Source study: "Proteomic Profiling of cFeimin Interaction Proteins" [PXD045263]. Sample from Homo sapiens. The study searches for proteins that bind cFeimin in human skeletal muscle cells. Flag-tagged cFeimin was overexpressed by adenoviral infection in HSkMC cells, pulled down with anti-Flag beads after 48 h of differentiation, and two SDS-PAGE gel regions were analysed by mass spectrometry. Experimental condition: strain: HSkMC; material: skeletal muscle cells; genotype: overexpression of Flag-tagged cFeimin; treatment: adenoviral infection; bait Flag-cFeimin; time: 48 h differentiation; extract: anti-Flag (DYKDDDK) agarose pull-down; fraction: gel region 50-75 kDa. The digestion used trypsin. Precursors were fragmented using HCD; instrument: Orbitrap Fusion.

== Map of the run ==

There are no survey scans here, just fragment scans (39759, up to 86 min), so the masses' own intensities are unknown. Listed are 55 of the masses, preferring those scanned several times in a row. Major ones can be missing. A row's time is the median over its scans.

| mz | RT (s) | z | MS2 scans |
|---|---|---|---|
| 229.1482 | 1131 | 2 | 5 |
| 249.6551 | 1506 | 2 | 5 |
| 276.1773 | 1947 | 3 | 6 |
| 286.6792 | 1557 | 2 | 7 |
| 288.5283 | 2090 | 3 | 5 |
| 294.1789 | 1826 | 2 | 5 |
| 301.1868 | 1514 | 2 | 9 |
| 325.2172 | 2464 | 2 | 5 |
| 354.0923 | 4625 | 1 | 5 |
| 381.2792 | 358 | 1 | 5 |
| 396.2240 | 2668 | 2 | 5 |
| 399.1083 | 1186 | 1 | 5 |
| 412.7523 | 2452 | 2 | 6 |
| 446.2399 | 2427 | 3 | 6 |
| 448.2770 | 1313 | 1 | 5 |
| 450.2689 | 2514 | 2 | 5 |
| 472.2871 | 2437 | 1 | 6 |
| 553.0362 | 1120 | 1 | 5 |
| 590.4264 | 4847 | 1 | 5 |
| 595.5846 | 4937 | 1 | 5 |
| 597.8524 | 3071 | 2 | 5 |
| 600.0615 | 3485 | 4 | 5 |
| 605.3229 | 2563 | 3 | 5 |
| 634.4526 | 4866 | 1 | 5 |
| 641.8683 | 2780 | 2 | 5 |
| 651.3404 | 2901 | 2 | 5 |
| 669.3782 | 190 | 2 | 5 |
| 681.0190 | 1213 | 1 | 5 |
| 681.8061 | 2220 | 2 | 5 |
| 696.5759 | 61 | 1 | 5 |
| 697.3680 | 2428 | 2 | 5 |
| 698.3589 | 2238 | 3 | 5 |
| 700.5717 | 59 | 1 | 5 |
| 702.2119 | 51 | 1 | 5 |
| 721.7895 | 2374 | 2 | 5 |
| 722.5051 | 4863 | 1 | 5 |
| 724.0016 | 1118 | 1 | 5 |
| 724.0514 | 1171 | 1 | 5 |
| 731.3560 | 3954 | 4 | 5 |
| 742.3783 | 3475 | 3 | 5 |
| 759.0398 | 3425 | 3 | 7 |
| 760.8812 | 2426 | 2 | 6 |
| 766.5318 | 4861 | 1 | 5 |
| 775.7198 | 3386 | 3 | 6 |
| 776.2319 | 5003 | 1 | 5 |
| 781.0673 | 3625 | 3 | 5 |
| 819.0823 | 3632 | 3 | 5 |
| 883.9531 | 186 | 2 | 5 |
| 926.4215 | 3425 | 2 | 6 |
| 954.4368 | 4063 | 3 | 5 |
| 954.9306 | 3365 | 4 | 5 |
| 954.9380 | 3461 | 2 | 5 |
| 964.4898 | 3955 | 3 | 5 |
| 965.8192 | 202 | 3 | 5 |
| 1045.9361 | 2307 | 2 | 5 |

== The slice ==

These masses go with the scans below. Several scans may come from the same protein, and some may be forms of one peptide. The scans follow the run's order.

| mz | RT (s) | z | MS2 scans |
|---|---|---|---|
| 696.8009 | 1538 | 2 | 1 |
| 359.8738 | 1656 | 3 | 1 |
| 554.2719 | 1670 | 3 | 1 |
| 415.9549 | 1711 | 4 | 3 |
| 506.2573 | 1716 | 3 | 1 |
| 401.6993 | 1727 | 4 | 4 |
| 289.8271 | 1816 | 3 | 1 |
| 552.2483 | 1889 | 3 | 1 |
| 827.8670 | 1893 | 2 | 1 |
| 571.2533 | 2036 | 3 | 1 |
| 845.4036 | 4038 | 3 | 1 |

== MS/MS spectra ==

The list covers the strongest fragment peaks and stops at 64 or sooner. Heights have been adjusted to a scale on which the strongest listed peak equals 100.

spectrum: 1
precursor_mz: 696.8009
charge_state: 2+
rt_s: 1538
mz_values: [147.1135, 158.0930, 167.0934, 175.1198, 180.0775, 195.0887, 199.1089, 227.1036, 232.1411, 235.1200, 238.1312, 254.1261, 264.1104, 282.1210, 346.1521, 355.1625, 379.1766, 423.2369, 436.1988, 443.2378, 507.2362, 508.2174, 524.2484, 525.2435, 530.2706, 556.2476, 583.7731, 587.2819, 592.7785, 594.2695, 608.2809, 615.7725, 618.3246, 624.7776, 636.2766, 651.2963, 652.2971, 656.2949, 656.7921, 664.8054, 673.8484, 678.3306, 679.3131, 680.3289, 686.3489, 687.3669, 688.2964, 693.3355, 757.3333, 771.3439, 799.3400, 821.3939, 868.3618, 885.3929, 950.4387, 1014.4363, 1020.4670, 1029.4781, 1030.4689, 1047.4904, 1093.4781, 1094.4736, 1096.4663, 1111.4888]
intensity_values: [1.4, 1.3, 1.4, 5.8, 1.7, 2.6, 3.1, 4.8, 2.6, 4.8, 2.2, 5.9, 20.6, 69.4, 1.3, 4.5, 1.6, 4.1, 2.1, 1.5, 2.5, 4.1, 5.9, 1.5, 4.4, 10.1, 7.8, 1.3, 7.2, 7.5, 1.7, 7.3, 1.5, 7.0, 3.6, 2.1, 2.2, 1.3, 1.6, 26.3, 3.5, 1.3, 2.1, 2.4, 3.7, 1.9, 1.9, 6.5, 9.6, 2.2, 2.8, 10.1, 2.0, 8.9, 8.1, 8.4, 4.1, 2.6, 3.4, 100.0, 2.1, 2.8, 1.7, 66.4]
Ions assigned: 175.1198 = y1 +R, 232.1411 = y2 +G, 436.1988 = y4 +GM(ox), 507.2362 = y5 +A, 594.2695 = y6 +S, 757.3333 = y7 +Y, 885.3929 = y8 +Q, 1111.4888 = y10 +PE, 556.2476 = y10++, 624.7776 = y11++ +H, 282.1210 = b3 +SGH, 379.1766 = b4 +P, 508.2174 = b5 +E, 636.2766 = b6 +Q, 799.3400 = b7 +Y, 1014.4363 = b10 +SAG, 158.0930 = y1-NH3, 443.2378 = y5-CH4SO, 530.2706 = y6-CH4SO, 693.3355 = y7-CH4SO, 821.3939 = y8-CH4SO, 950.4387 = y9-CH4SO, 1047.4904 = y10-CH4SO, 1093.4781 = y10-H2O, 524.2484 = y10-CH4SO++, 592.7785 = y11-CH4SO++, 615.7725 = y11-H2O++, 264.1104 = b3-H2O, 868.3618 = b8-H2O, 254.1261 = a3, 608.2809 = a6, 771.3439 = a7, 664.8054 = precursor-CH4SO++, 688.2964 = precursor-NH3++, 167.0934 = int(GH-CO), 195.0887 = int(GH), 199.1089 = int(PE-CO), 227.1036 = int(PE), 235.1200 = int(HP), 355.1625 = int(PEQ), 1094.4736 = y10-H2O isotope
Likeliest peptide: SGHPEQYSAGM(ox)GR 99%
Protein: Forkhead box protein C2 (FOXC2, Q99958)

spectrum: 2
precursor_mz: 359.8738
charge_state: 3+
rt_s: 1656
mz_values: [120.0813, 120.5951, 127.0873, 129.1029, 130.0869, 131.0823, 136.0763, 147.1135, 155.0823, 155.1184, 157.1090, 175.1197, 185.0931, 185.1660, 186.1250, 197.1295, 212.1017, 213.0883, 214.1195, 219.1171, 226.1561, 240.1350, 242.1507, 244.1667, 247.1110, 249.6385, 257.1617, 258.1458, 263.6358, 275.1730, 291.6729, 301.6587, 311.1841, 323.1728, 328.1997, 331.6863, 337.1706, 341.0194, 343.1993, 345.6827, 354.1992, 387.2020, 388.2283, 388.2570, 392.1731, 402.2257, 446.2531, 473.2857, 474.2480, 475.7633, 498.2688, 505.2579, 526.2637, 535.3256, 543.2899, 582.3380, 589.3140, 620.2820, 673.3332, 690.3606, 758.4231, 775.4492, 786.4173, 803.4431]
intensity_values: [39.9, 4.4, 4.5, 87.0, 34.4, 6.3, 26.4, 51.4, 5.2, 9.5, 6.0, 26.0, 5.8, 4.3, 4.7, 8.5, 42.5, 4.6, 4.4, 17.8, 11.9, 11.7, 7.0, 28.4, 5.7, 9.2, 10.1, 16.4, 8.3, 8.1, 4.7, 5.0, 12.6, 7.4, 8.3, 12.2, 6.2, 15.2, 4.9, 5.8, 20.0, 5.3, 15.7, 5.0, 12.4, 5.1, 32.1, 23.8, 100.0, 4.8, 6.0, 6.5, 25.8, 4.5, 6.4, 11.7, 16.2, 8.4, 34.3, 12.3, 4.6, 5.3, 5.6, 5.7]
Ions assigned: 147.1135 = y1 +K, 275.1730 = y2 +Q, 388.2570 = y3 +I, 535.3256 = y4 +F, 543.2899 = b4, 690.3606 = b5 +F, 345.6827 = b5++, 803.4431 = b6 +I, 402.2257 = b6++, 129.1029 = y1-H2O, 130.0869 = y1-NH3, 257.1617 = y2-H2O, 258.1458 = y2-NH3, 526.2637 = b4-NH3, 263.6358 = b4-NH3++, 673.3332 = b5-NH3, 337.1706 = b5-NH3++, 786.4173 = b6-NH3, 775.4492 = a6, 354.1992 = precursor-NH3+++, 120.0813 = imm F
Likeliest peptide: KREEFIQK 98%
Protein: Signal recognition particle receptor subunit alpha (SRPRA, P08240)

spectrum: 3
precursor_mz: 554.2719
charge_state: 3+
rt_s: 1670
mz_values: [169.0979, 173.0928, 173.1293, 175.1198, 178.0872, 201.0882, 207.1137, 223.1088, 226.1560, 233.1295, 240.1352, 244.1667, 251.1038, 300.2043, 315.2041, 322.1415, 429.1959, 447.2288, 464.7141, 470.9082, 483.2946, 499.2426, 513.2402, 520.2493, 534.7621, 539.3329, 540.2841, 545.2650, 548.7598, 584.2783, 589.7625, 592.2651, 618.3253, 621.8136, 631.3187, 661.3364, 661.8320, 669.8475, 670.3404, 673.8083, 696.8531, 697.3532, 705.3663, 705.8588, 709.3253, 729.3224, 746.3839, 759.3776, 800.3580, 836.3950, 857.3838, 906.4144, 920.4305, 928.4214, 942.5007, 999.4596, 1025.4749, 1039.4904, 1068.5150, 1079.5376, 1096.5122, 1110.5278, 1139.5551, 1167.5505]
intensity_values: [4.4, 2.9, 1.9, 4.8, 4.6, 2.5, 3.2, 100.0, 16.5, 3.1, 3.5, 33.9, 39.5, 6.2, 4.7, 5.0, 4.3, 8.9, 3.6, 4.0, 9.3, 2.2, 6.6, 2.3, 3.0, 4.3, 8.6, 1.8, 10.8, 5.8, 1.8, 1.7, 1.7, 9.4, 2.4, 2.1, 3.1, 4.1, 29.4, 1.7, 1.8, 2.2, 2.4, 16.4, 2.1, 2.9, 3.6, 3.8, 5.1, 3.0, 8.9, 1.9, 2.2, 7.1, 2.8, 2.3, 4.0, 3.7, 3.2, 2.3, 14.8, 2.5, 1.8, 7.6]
Ions assigned: 244.1667 = y2 +PK, 315.2041 = y3 +A, 483.2946 = y5 +PA, 942.5007 = y8 +HH(cam)Q, 540.2841 = y9++ +H, 621.8136 = y10++ +Y, 670.3404 = y11++ +P, 447.2288 = y11+++, 705.8588 = y12++ +A, 470.9082 = y12+++, 251.1038 = b2 +SY, 322.1415 = b3 +A, 589.7625 = b9++, 673.8083 = b11++ +PA, 709.3253 = b12++ +A, 226.1560 = y2-H2O, 661.8320 = y11-NH3++, 223.1088 = a2, 169.0979 = int(AP), 240.1352 = int(PAA), 729.3224 = int(PYHHH(cam)), 857.3838 = int(PYHHH(cam)Q)
Likeliest peptide: SYAPYHHH(cam)QPAAPK 35%; or SYAPYHH(cam)HQPAAPK 35%
The fragments leave the site open.
Protein: Forkhead box protein C2 (FOXC2, Q99958), if the peptide is right

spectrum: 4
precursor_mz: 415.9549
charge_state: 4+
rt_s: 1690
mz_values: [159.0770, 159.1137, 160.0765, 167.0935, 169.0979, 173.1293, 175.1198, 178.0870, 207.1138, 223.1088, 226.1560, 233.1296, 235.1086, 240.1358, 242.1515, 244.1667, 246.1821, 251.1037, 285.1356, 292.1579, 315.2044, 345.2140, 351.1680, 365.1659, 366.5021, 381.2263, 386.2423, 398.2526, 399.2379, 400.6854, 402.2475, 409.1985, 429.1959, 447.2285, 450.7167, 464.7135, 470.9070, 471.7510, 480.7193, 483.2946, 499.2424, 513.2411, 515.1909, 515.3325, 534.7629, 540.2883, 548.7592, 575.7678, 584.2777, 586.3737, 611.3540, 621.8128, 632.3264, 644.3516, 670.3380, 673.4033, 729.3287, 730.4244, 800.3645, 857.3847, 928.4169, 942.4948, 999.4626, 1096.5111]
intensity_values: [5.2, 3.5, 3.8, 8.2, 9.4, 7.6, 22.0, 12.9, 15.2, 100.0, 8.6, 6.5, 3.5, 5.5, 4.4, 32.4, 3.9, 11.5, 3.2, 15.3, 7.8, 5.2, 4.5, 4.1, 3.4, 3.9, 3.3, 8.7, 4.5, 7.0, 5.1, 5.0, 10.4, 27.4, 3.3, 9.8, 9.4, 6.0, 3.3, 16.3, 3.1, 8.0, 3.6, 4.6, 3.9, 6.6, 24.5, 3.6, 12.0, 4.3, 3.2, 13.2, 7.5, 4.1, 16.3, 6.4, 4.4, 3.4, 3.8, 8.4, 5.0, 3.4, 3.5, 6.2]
Ions assigned: 244.1667 = y2 +PK, 315.2044 = y3 +A, 386.2423 = y4 +A, 483.2946 = y5 +P, 242.1515 = y5++, 611.3540 = y6 +Q, 942.4948 = y8 +HH(cam), 471.7510 = y8++, 621.8128 = y10++ +YH, 670.3380 = y11++ +P, 447.2285 = y11+++, 470.9070 = y12+++ +A, 251.1037 = b2 +SY, 226.1560 = y2-H2O, 223.1088 = a2, 169.0979 = int(AP), 207.1138 = int(YA-CO), 235.1086 = int(YA), 240.1358 = int(PAA), 729.3287 = int(PYHHH(cam)), 857.3847 = int(PYHHH(cam)Q)
Likeliest peptide: SYAPYHHH(cam)QPAAPK 40%; or SYAPYHH(cam)HQPAAPK 35%
The fragments leave the site open.
Protein: Forkhead box protein C2 (FOXC2, Q99958), if the peptide is right

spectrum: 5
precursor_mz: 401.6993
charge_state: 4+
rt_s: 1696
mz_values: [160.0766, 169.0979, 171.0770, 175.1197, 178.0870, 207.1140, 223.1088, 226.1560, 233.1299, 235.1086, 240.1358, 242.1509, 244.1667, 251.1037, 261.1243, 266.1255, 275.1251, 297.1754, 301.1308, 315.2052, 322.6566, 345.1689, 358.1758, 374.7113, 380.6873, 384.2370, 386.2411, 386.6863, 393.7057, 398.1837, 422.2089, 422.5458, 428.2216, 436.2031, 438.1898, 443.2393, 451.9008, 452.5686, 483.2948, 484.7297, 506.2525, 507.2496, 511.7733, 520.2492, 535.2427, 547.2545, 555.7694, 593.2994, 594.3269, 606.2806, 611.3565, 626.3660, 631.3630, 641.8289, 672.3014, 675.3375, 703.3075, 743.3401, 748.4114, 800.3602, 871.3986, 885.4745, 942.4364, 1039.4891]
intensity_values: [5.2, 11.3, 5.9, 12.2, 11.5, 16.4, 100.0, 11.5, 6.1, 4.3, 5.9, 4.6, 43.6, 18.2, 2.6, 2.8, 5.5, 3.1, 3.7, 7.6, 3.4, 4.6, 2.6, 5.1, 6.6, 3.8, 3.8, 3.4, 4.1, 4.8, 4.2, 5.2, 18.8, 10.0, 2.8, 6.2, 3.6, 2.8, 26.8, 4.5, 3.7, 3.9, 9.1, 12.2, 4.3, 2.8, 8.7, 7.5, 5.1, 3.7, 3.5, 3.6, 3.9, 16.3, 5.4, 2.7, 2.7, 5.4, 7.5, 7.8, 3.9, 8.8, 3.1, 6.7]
Ions assigned: 244.1667 = y2 +PK, 315.2052 = y3 +A, 386.2411 = y4 +A, 483.2948 = y5 +P, 242.1509 = y5++, 611.3565 = y6 +Q, 748.4114 = y7 +H, 374.7113 = y7++, 885.4745 = y8 +H, 443.2393 = y8++, 511.7733 = y9++ +H, 593.2994 = y10++ +Y, 641.8289 = y11++ +P, 428.2216 = y11+++, 451.9008 = y12+++ +A, 506.2525 = y13+++ +Y, 251.1037 = b2 +SY, 226.1560 = y2-H2O, 594.3269 = y6-NH3, 672.3014 = b12-NH3++, 223.1088 = a2, 169.0979 = int(AP), 207.1140 = int(YA-CO), 233.1299 = int(PY-CO), 235.1086 = int(YA), 240.1358 = int(PAA), 261.1243 = int(PY), 266.1255 = int(HQ), 275.1251 = int(HH), 301.1308 = int(YH), 398.1837 = int(PYH), 438.1898 = int(YHH), 535.2427 = int(PYHH), 800.3602 = int(PYHHHQ)
Likeliest peptide: SYAPYHHHQPAAPK 99%
Protein: Forkhead box protein C2 (FOXC2, Q99958)

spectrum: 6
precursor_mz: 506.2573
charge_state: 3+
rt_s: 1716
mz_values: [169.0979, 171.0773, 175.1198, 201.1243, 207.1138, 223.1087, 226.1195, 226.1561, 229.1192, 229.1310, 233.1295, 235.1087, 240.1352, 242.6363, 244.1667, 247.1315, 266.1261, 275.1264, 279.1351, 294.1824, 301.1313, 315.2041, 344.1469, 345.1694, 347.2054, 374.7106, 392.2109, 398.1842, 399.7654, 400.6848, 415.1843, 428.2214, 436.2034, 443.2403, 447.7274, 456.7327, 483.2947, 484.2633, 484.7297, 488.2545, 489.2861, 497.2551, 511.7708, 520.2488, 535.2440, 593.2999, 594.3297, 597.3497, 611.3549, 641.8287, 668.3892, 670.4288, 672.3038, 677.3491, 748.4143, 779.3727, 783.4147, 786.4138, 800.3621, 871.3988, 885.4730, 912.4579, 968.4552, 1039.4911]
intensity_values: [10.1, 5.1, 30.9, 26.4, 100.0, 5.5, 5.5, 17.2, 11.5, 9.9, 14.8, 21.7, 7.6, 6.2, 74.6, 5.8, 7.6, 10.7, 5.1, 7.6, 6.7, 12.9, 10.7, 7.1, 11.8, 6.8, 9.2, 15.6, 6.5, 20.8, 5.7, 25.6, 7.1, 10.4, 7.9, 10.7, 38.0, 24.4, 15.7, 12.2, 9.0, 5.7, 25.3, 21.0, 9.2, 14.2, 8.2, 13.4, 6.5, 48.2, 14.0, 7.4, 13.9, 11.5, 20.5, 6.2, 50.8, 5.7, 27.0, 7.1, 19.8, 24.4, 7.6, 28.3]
Relative to scan 5, this peptide measures about 87.02 Da lighter. Recurring here: that scan's y7, y7++, y8, y8++, y9++, y10++, y11++ and y11+++.
Ions assigned: 244.1667 = y2 +PK, 315.2041 = y3 +A, 483.2947 = y5 +PA, 611.3549 = y6 +Q, 748.4143 = y7 +H, 374.7106 = y7++, 885.4730 = y8 +H, 443.2403 = y8++, 511.7708 = y9++ +H, 593.2999 = y10++ +Y, 641.8287 = y11++ +P, 428.2214 = y11+++, 677.3491 = y12++ +A, 235.1087 = b2 +YA, 226.1561 = y2-H2O, 594.3297 = y6-NH3, 207.1138 = a2, 240.1352 = int(PAA), 398.1842 = int(PYH), 535.2440 = int(PYHH), 672.3038 = int(PYHHH), 800.3621 = int(PYHHHQ)
Likeliest peptide: YAPYHHHQPAAPK 90%
Protein: Forkhead box protein C2 (FOXC2, Q99958)

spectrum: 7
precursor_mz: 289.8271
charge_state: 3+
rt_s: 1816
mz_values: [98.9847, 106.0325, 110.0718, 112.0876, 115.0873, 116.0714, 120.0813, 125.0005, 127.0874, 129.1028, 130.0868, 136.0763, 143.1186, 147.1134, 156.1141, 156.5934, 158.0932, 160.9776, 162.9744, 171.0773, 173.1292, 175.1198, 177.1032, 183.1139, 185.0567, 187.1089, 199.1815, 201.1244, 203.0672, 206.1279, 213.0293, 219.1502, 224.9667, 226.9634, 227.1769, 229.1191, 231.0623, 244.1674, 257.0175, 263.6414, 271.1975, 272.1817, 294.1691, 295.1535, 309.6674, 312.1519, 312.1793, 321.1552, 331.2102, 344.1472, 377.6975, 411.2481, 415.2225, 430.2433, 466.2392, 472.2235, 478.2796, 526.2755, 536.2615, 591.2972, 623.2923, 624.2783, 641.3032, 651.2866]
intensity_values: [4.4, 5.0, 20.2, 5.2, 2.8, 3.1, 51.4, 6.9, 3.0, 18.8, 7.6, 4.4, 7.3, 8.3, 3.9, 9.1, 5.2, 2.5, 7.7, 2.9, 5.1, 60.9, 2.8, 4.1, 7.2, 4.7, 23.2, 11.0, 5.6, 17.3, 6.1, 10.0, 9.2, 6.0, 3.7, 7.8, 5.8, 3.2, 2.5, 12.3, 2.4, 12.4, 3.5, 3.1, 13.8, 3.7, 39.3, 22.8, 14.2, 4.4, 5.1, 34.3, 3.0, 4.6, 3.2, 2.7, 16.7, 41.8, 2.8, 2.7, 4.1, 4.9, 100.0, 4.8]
Ions assigned: 175.1198 = y1 +R, 312.1793 = y2 +H, 156.5934 = y2++, 411.2481 = y3 +V, 206.1279 = y3++, 526.2755 = y4 +D, 263.6414 = y4++, 641.3032 = y5 +D, 321.1552 = y5++, 377.6975 = y6++ +I, 227.1769 = b2 +LI, 158.0932 = y1-NH3, 294.1691 = y2-H2O, 295.1535 = y2-NH3, 623.2923 = y5-H2O, 624.2783 = y5-NH3, 312.1519 = y5-H2O++, 199.1815 = a2, 201.1244 = int(ID-CO), 203.0672 = int(DD-CO), 229.1191 = int(ID), 231.0623 = int(DD), 344.1472 = int(IDD), 110.0718 = imm H, 112.0876 = imm R-NH3
Likeliest peptide: LIDDVHR 99%
Protein: Signal recognition particle receptor subunit alpha (SRPRA, P08240)

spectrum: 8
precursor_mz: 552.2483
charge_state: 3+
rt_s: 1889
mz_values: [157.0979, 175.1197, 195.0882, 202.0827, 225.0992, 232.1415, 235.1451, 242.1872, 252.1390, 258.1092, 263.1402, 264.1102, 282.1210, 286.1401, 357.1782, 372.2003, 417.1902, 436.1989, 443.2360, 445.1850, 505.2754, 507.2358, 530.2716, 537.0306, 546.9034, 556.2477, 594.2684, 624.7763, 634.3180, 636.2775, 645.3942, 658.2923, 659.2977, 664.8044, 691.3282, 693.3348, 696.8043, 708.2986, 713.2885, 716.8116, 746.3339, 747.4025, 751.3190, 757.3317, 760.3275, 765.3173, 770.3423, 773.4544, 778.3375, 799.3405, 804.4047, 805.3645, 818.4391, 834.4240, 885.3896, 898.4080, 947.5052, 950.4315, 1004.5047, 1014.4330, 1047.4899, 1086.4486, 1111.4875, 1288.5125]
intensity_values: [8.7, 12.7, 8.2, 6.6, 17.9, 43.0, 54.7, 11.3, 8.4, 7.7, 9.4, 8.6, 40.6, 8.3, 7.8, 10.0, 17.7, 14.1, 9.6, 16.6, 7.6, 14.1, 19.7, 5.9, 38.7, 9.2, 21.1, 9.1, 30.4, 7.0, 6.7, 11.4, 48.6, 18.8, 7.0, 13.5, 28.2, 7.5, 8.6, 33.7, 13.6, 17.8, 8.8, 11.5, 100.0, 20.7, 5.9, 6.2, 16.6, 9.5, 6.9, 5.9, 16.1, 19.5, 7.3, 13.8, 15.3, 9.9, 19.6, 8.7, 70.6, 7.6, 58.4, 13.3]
Against scan 1, this peptide measures about 262.14 Da heavier. Recurring here: scan 1's y4, y5, y6, y7, y8, y10, y10++ and y11++. Shifted by that mass: scan 1's b5 to 770.3423 (b7 here), b6 to 898.4080 (b8 here).
Ions assigned: 175.1197 = y1 +R, 232.1415 = y2 +G, 436.1989 = y4 +GM(ox), 507.2358 = y5 +A, 594.2684 = y6 +S, 757.3317 = y7 +Y, 885.3896 = y8 +Q, 1014.4330 = y9 +E, 1111.4875 = y10 +P, 556.2477 = y10++, 624.7763 = y11++ +H, 696.8043 = y13++ +SG, 778.3375 = y14++ +Y, 263.1402 = b2 +VY, 770.3423 = b7, 898.4080 = b8 +Q, 372.2003 = y4-CH4SO, 443.2360 = y5-CH4SO, 530.2716 = y6-CH4SO, 693.3348 = y7-CH4SO, 950.4315 = y9-CH4SO, 1047.4899 = y10-CH4SO, 664.8044 = y13-CH4SO++, 746.3339 = y14-CH4SO++, 235.1451 = a2, 264.1102 = int(SGH-H2O), 282.1210 = int(SGH), 445.1850 = int(YSGH)
Likeliest peptide: VYSGHPEQYSAGM(ox)GR 99%
Protein: Forkhead box protein C2 (FOXC2, Q99958)

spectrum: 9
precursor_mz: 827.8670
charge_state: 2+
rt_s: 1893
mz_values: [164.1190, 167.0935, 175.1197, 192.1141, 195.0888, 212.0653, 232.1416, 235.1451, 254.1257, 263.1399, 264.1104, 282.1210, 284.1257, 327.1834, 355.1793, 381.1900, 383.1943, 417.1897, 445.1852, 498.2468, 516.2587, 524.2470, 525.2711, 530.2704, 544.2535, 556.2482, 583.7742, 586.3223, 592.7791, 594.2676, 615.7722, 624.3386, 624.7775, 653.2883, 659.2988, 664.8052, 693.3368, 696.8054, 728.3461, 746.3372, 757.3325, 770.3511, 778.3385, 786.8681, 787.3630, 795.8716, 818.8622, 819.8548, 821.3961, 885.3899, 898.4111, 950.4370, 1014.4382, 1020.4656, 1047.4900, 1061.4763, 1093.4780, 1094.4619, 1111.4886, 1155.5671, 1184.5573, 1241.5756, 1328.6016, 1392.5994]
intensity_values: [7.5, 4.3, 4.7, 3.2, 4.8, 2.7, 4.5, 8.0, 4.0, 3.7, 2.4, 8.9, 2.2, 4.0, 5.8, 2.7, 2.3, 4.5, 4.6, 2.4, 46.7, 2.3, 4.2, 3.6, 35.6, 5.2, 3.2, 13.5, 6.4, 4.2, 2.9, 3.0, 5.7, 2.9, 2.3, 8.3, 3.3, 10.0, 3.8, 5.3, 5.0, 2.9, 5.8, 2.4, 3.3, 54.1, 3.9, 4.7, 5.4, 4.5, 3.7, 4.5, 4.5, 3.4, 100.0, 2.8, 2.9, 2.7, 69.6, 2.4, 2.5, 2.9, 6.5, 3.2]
Same neutral mass as scan 8, at another charge and at about the same time. Shared peaks include that scan's y7, y8, y9, y10, y10++, y11++, y13++ and y14++.
Ions assigned: 175.1197 = y1 +R, 232.1416 = y2 +G, 594.2676 = y6, 757.3325 = y7 +Y, 885.3899 = y8 +Q, 1014.4382 = y9 +E, 1111.4886 = y10 +P, 556.2482 = y10++, 624.7775 = y11++ +H, 653.2883 = y12++ +G, 1392.5994 = y13 +S, 696.8054 = y13++, 778.3385 = y14++ +Y, 263.1399 = b2 +VY, 544.2535 = b5 +SGH, 770.3511 = b7 +PE, 898.4111 = b8 +Q, 1061.4763 = b9 +Y, 530.2704 = y6-CH4SO, 693.3368 = y7-CH4SO, 821.3961 = y8-CH4SO, 950.4370 = y9-CH4SO, 1047.4900 = y10-CH4SO, 1093.4780 = y10-H2O, 1094.4619 = y10-NH3, 524.2470 = y10-CH4SO++, 1184.5573 = y11-CH4SO, 592.7791 = y11-CH4SO++, 615.7722 = y11-H2O++, 1241.5756 = y12-CH4SO, 1328.6016 = y13-CH4SO, 664.8052 = y13-CH4SO++, 746.3372 = y14-CH4SO++, 235.1451 = a2, 516.2587 = a5, 795.8716 = precursor-CH4SO++, 818.8622 = precursor-H2O++, 264.1104 = int(SGH-H2O), 282.1210 = int(SGH), 445.1852 = int(YSGH)
Likeliest peptide: VYSGHPEQYSAGM(ox)GR 99%
Protein: Forkhead box protein C2 (FOXC2, Q99958)

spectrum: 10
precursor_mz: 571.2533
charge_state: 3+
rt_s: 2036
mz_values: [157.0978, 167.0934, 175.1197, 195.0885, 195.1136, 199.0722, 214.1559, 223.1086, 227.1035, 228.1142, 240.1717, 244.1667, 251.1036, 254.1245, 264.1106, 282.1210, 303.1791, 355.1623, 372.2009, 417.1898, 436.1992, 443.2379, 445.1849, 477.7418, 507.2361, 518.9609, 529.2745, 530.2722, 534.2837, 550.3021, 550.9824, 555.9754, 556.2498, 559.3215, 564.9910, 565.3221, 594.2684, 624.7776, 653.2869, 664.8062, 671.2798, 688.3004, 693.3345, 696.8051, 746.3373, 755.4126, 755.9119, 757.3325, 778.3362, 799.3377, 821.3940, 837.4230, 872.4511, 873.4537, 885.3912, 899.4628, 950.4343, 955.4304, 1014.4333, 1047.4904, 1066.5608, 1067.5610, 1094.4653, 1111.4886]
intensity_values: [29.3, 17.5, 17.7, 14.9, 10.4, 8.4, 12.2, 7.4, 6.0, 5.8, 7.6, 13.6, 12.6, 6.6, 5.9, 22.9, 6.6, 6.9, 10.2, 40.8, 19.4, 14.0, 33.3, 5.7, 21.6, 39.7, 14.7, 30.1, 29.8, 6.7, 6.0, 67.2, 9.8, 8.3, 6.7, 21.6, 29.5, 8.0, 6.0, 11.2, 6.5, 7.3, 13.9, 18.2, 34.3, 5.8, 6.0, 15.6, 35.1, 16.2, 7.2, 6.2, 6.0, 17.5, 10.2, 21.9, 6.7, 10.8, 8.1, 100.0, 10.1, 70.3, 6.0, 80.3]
Compared with scan 8, this peptide measures about 57.01 Da heavier. The peaks in common include scan 8's y7, y8, y9, y10, y10++, y11++, y13++ and y14++. Shifted by that mass: that scan's b8 to 955.4304 (b9 here).
Ions assigned: 175.1197 = y1 +R, 436.1992 = y4 +GM(ox)G, 507.2361 = y5 +A, 254.1245 = y5++, 594.2684 = y6 +S, 757.3325 = y7 +Y, 885.3912 = y8 +Q, 1014.4333 = y9 +E, 1111.4886 = y10 +P, 556.2498 = y10++, 624.7776 = y11++ +H, 653.2869 = y12++ +G, 696.8051 = y13++ +S, 778.3362 = y14++ +Y, 157.0978 = b2 +GV, 955.4304 = b9, 372.2009 = y4-CH4SO, 443.2379 = y5-CH4SO, 530.2722 = y6-CH4SO, 693.3345 = y7-CH4SO, 821.3940 = y8-CH4SO, 950.4343 = y9-CH4SO, 1047.4904 = y10-CH4SO, 1094.4653 = y10-NH3, 664.8062 = y13-CH4SO++, 746.3373 = y14-CH4SO++, 264.1106 = int(SGH-H2O), 282.1210 = int(SGH), 355.1623 = int(PEQ), 445.1849 = int(YSGH)
Likeliest peptide: GVYSGHPEQYSAGM(ox)GR 99%
Protein: Forkhead box protein C2 (FOXC2, Q99958)

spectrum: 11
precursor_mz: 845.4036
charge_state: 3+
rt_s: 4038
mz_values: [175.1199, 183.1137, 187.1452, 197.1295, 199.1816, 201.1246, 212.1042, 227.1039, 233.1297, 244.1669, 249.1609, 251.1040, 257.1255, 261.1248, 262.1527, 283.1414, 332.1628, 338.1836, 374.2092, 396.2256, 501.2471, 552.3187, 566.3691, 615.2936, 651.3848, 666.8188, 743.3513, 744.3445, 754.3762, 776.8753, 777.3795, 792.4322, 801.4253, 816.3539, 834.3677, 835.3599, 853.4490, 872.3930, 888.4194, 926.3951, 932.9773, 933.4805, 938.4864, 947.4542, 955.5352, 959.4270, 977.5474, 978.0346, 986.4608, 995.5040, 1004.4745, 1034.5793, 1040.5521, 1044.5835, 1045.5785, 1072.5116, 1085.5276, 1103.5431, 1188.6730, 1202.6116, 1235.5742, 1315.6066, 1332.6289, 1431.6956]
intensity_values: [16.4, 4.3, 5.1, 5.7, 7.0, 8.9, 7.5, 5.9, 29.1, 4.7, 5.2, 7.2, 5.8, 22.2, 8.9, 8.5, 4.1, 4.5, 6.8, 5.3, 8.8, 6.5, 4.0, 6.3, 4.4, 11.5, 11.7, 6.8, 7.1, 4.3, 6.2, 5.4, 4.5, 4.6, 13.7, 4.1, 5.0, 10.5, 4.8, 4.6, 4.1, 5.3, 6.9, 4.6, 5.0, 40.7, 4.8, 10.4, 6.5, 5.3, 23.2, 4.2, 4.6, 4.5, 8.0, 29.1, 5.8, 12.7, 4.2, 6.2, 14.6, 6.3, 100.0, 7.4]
Ions assigned: 175.1199 = y1 +R, 338.1836 = y2 +Y, 501.2471 = y3 +Y, 615.2936 = y4 +N, 743.3513 = y5 +Q, 872.3930 = y6 +E, 959.4270 = y7 +S, 1072.5116 = y8 +L, 1235.5742 = y9 +Y, 1332.6289 = y10 +P, 666.8188 = y10++, 1431.6956 = y11 +V, 251.1040 = b2 +YS, 834.3677 = b8, 947.4542 = b9 +L, 1004.4745 = b10 +G, 1103.5431 = b11 +V, 1202.6116 = b12 +V, 1315.6066 = y10-NH3, 332.1628 = b3-H2O, 816.3539 = b8-H2O, 986.4608 = b10-H2O, 1085.5276 = b11-H2O, 183.1137 = int(LS-H2O), 197.1295 = int(VP), 201.1246 = int(LS), 212.1042 = int(PN), 233.1297 = int(PY-CO), 261.1248 = int(PY), 283.1414 = int(PNA), 374.2092 = int(PYL), 396.2256 = int(PNAL), 552.3187 = int(PNALGV)
Likeliest peptide: YSVSDPNALGVVPYLSEQNYYR 90%
Protein: Forkhead box protein C2 (FOXC2, Q99958)

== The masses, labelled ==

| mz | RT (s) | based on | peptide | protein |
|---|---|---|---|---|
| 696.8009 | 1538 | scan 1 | SGHPEQYSAGM(ox)GR | FOXC2 |
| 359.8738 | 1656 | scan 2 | KREEFIQK | SRPRA |
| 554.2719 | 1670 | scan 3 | SYAPYHHH(cam)QPAAPK (only a guess) | FOXC2, if the peptide is right |
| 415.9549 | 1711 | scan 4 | SYAPYHHH(cam)QPAAPK (only a guess) | FOXC2, if the peptide is right |
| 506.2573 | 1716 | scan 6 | YAPYHHHQPAAPK | FOXC2 |
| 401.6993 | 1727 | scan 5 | SYAPYHHHQPAAPK | FOXC2 |
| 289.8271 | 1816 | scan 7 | LIDDVHR | SRPRA |
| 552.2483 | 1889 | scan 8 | VYSGHPEQYSAGM(ox)GR | FOXC2 |
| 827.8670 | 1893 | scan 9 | VYSGHPEQYSAGM(ox)GR | FOXC2 |
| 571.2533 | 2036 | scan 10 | GVYSGHPEQYSAGM(ox)GR | FOXC2 |
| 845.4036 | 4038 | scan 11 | YSVSDPNALGVVPYLSEQNYYR | FOXC2 |

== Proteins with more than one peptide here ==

- Scans 1, 5, 6, 8, 9, 10 and 11: 6 peptides of Forkhead box protein C2 (FOXC2, Q99958). These scans cover residues 5-26 and 39-68 of its 501 residues. Scans 3 and 4 may belong here too.
- Scans 2 and 7: 2 peptides of Signal recognition particle receptor subunit alpha (SRPRA, P08240). These scans cover residues 82-88 and 213-220 of its 638 residues.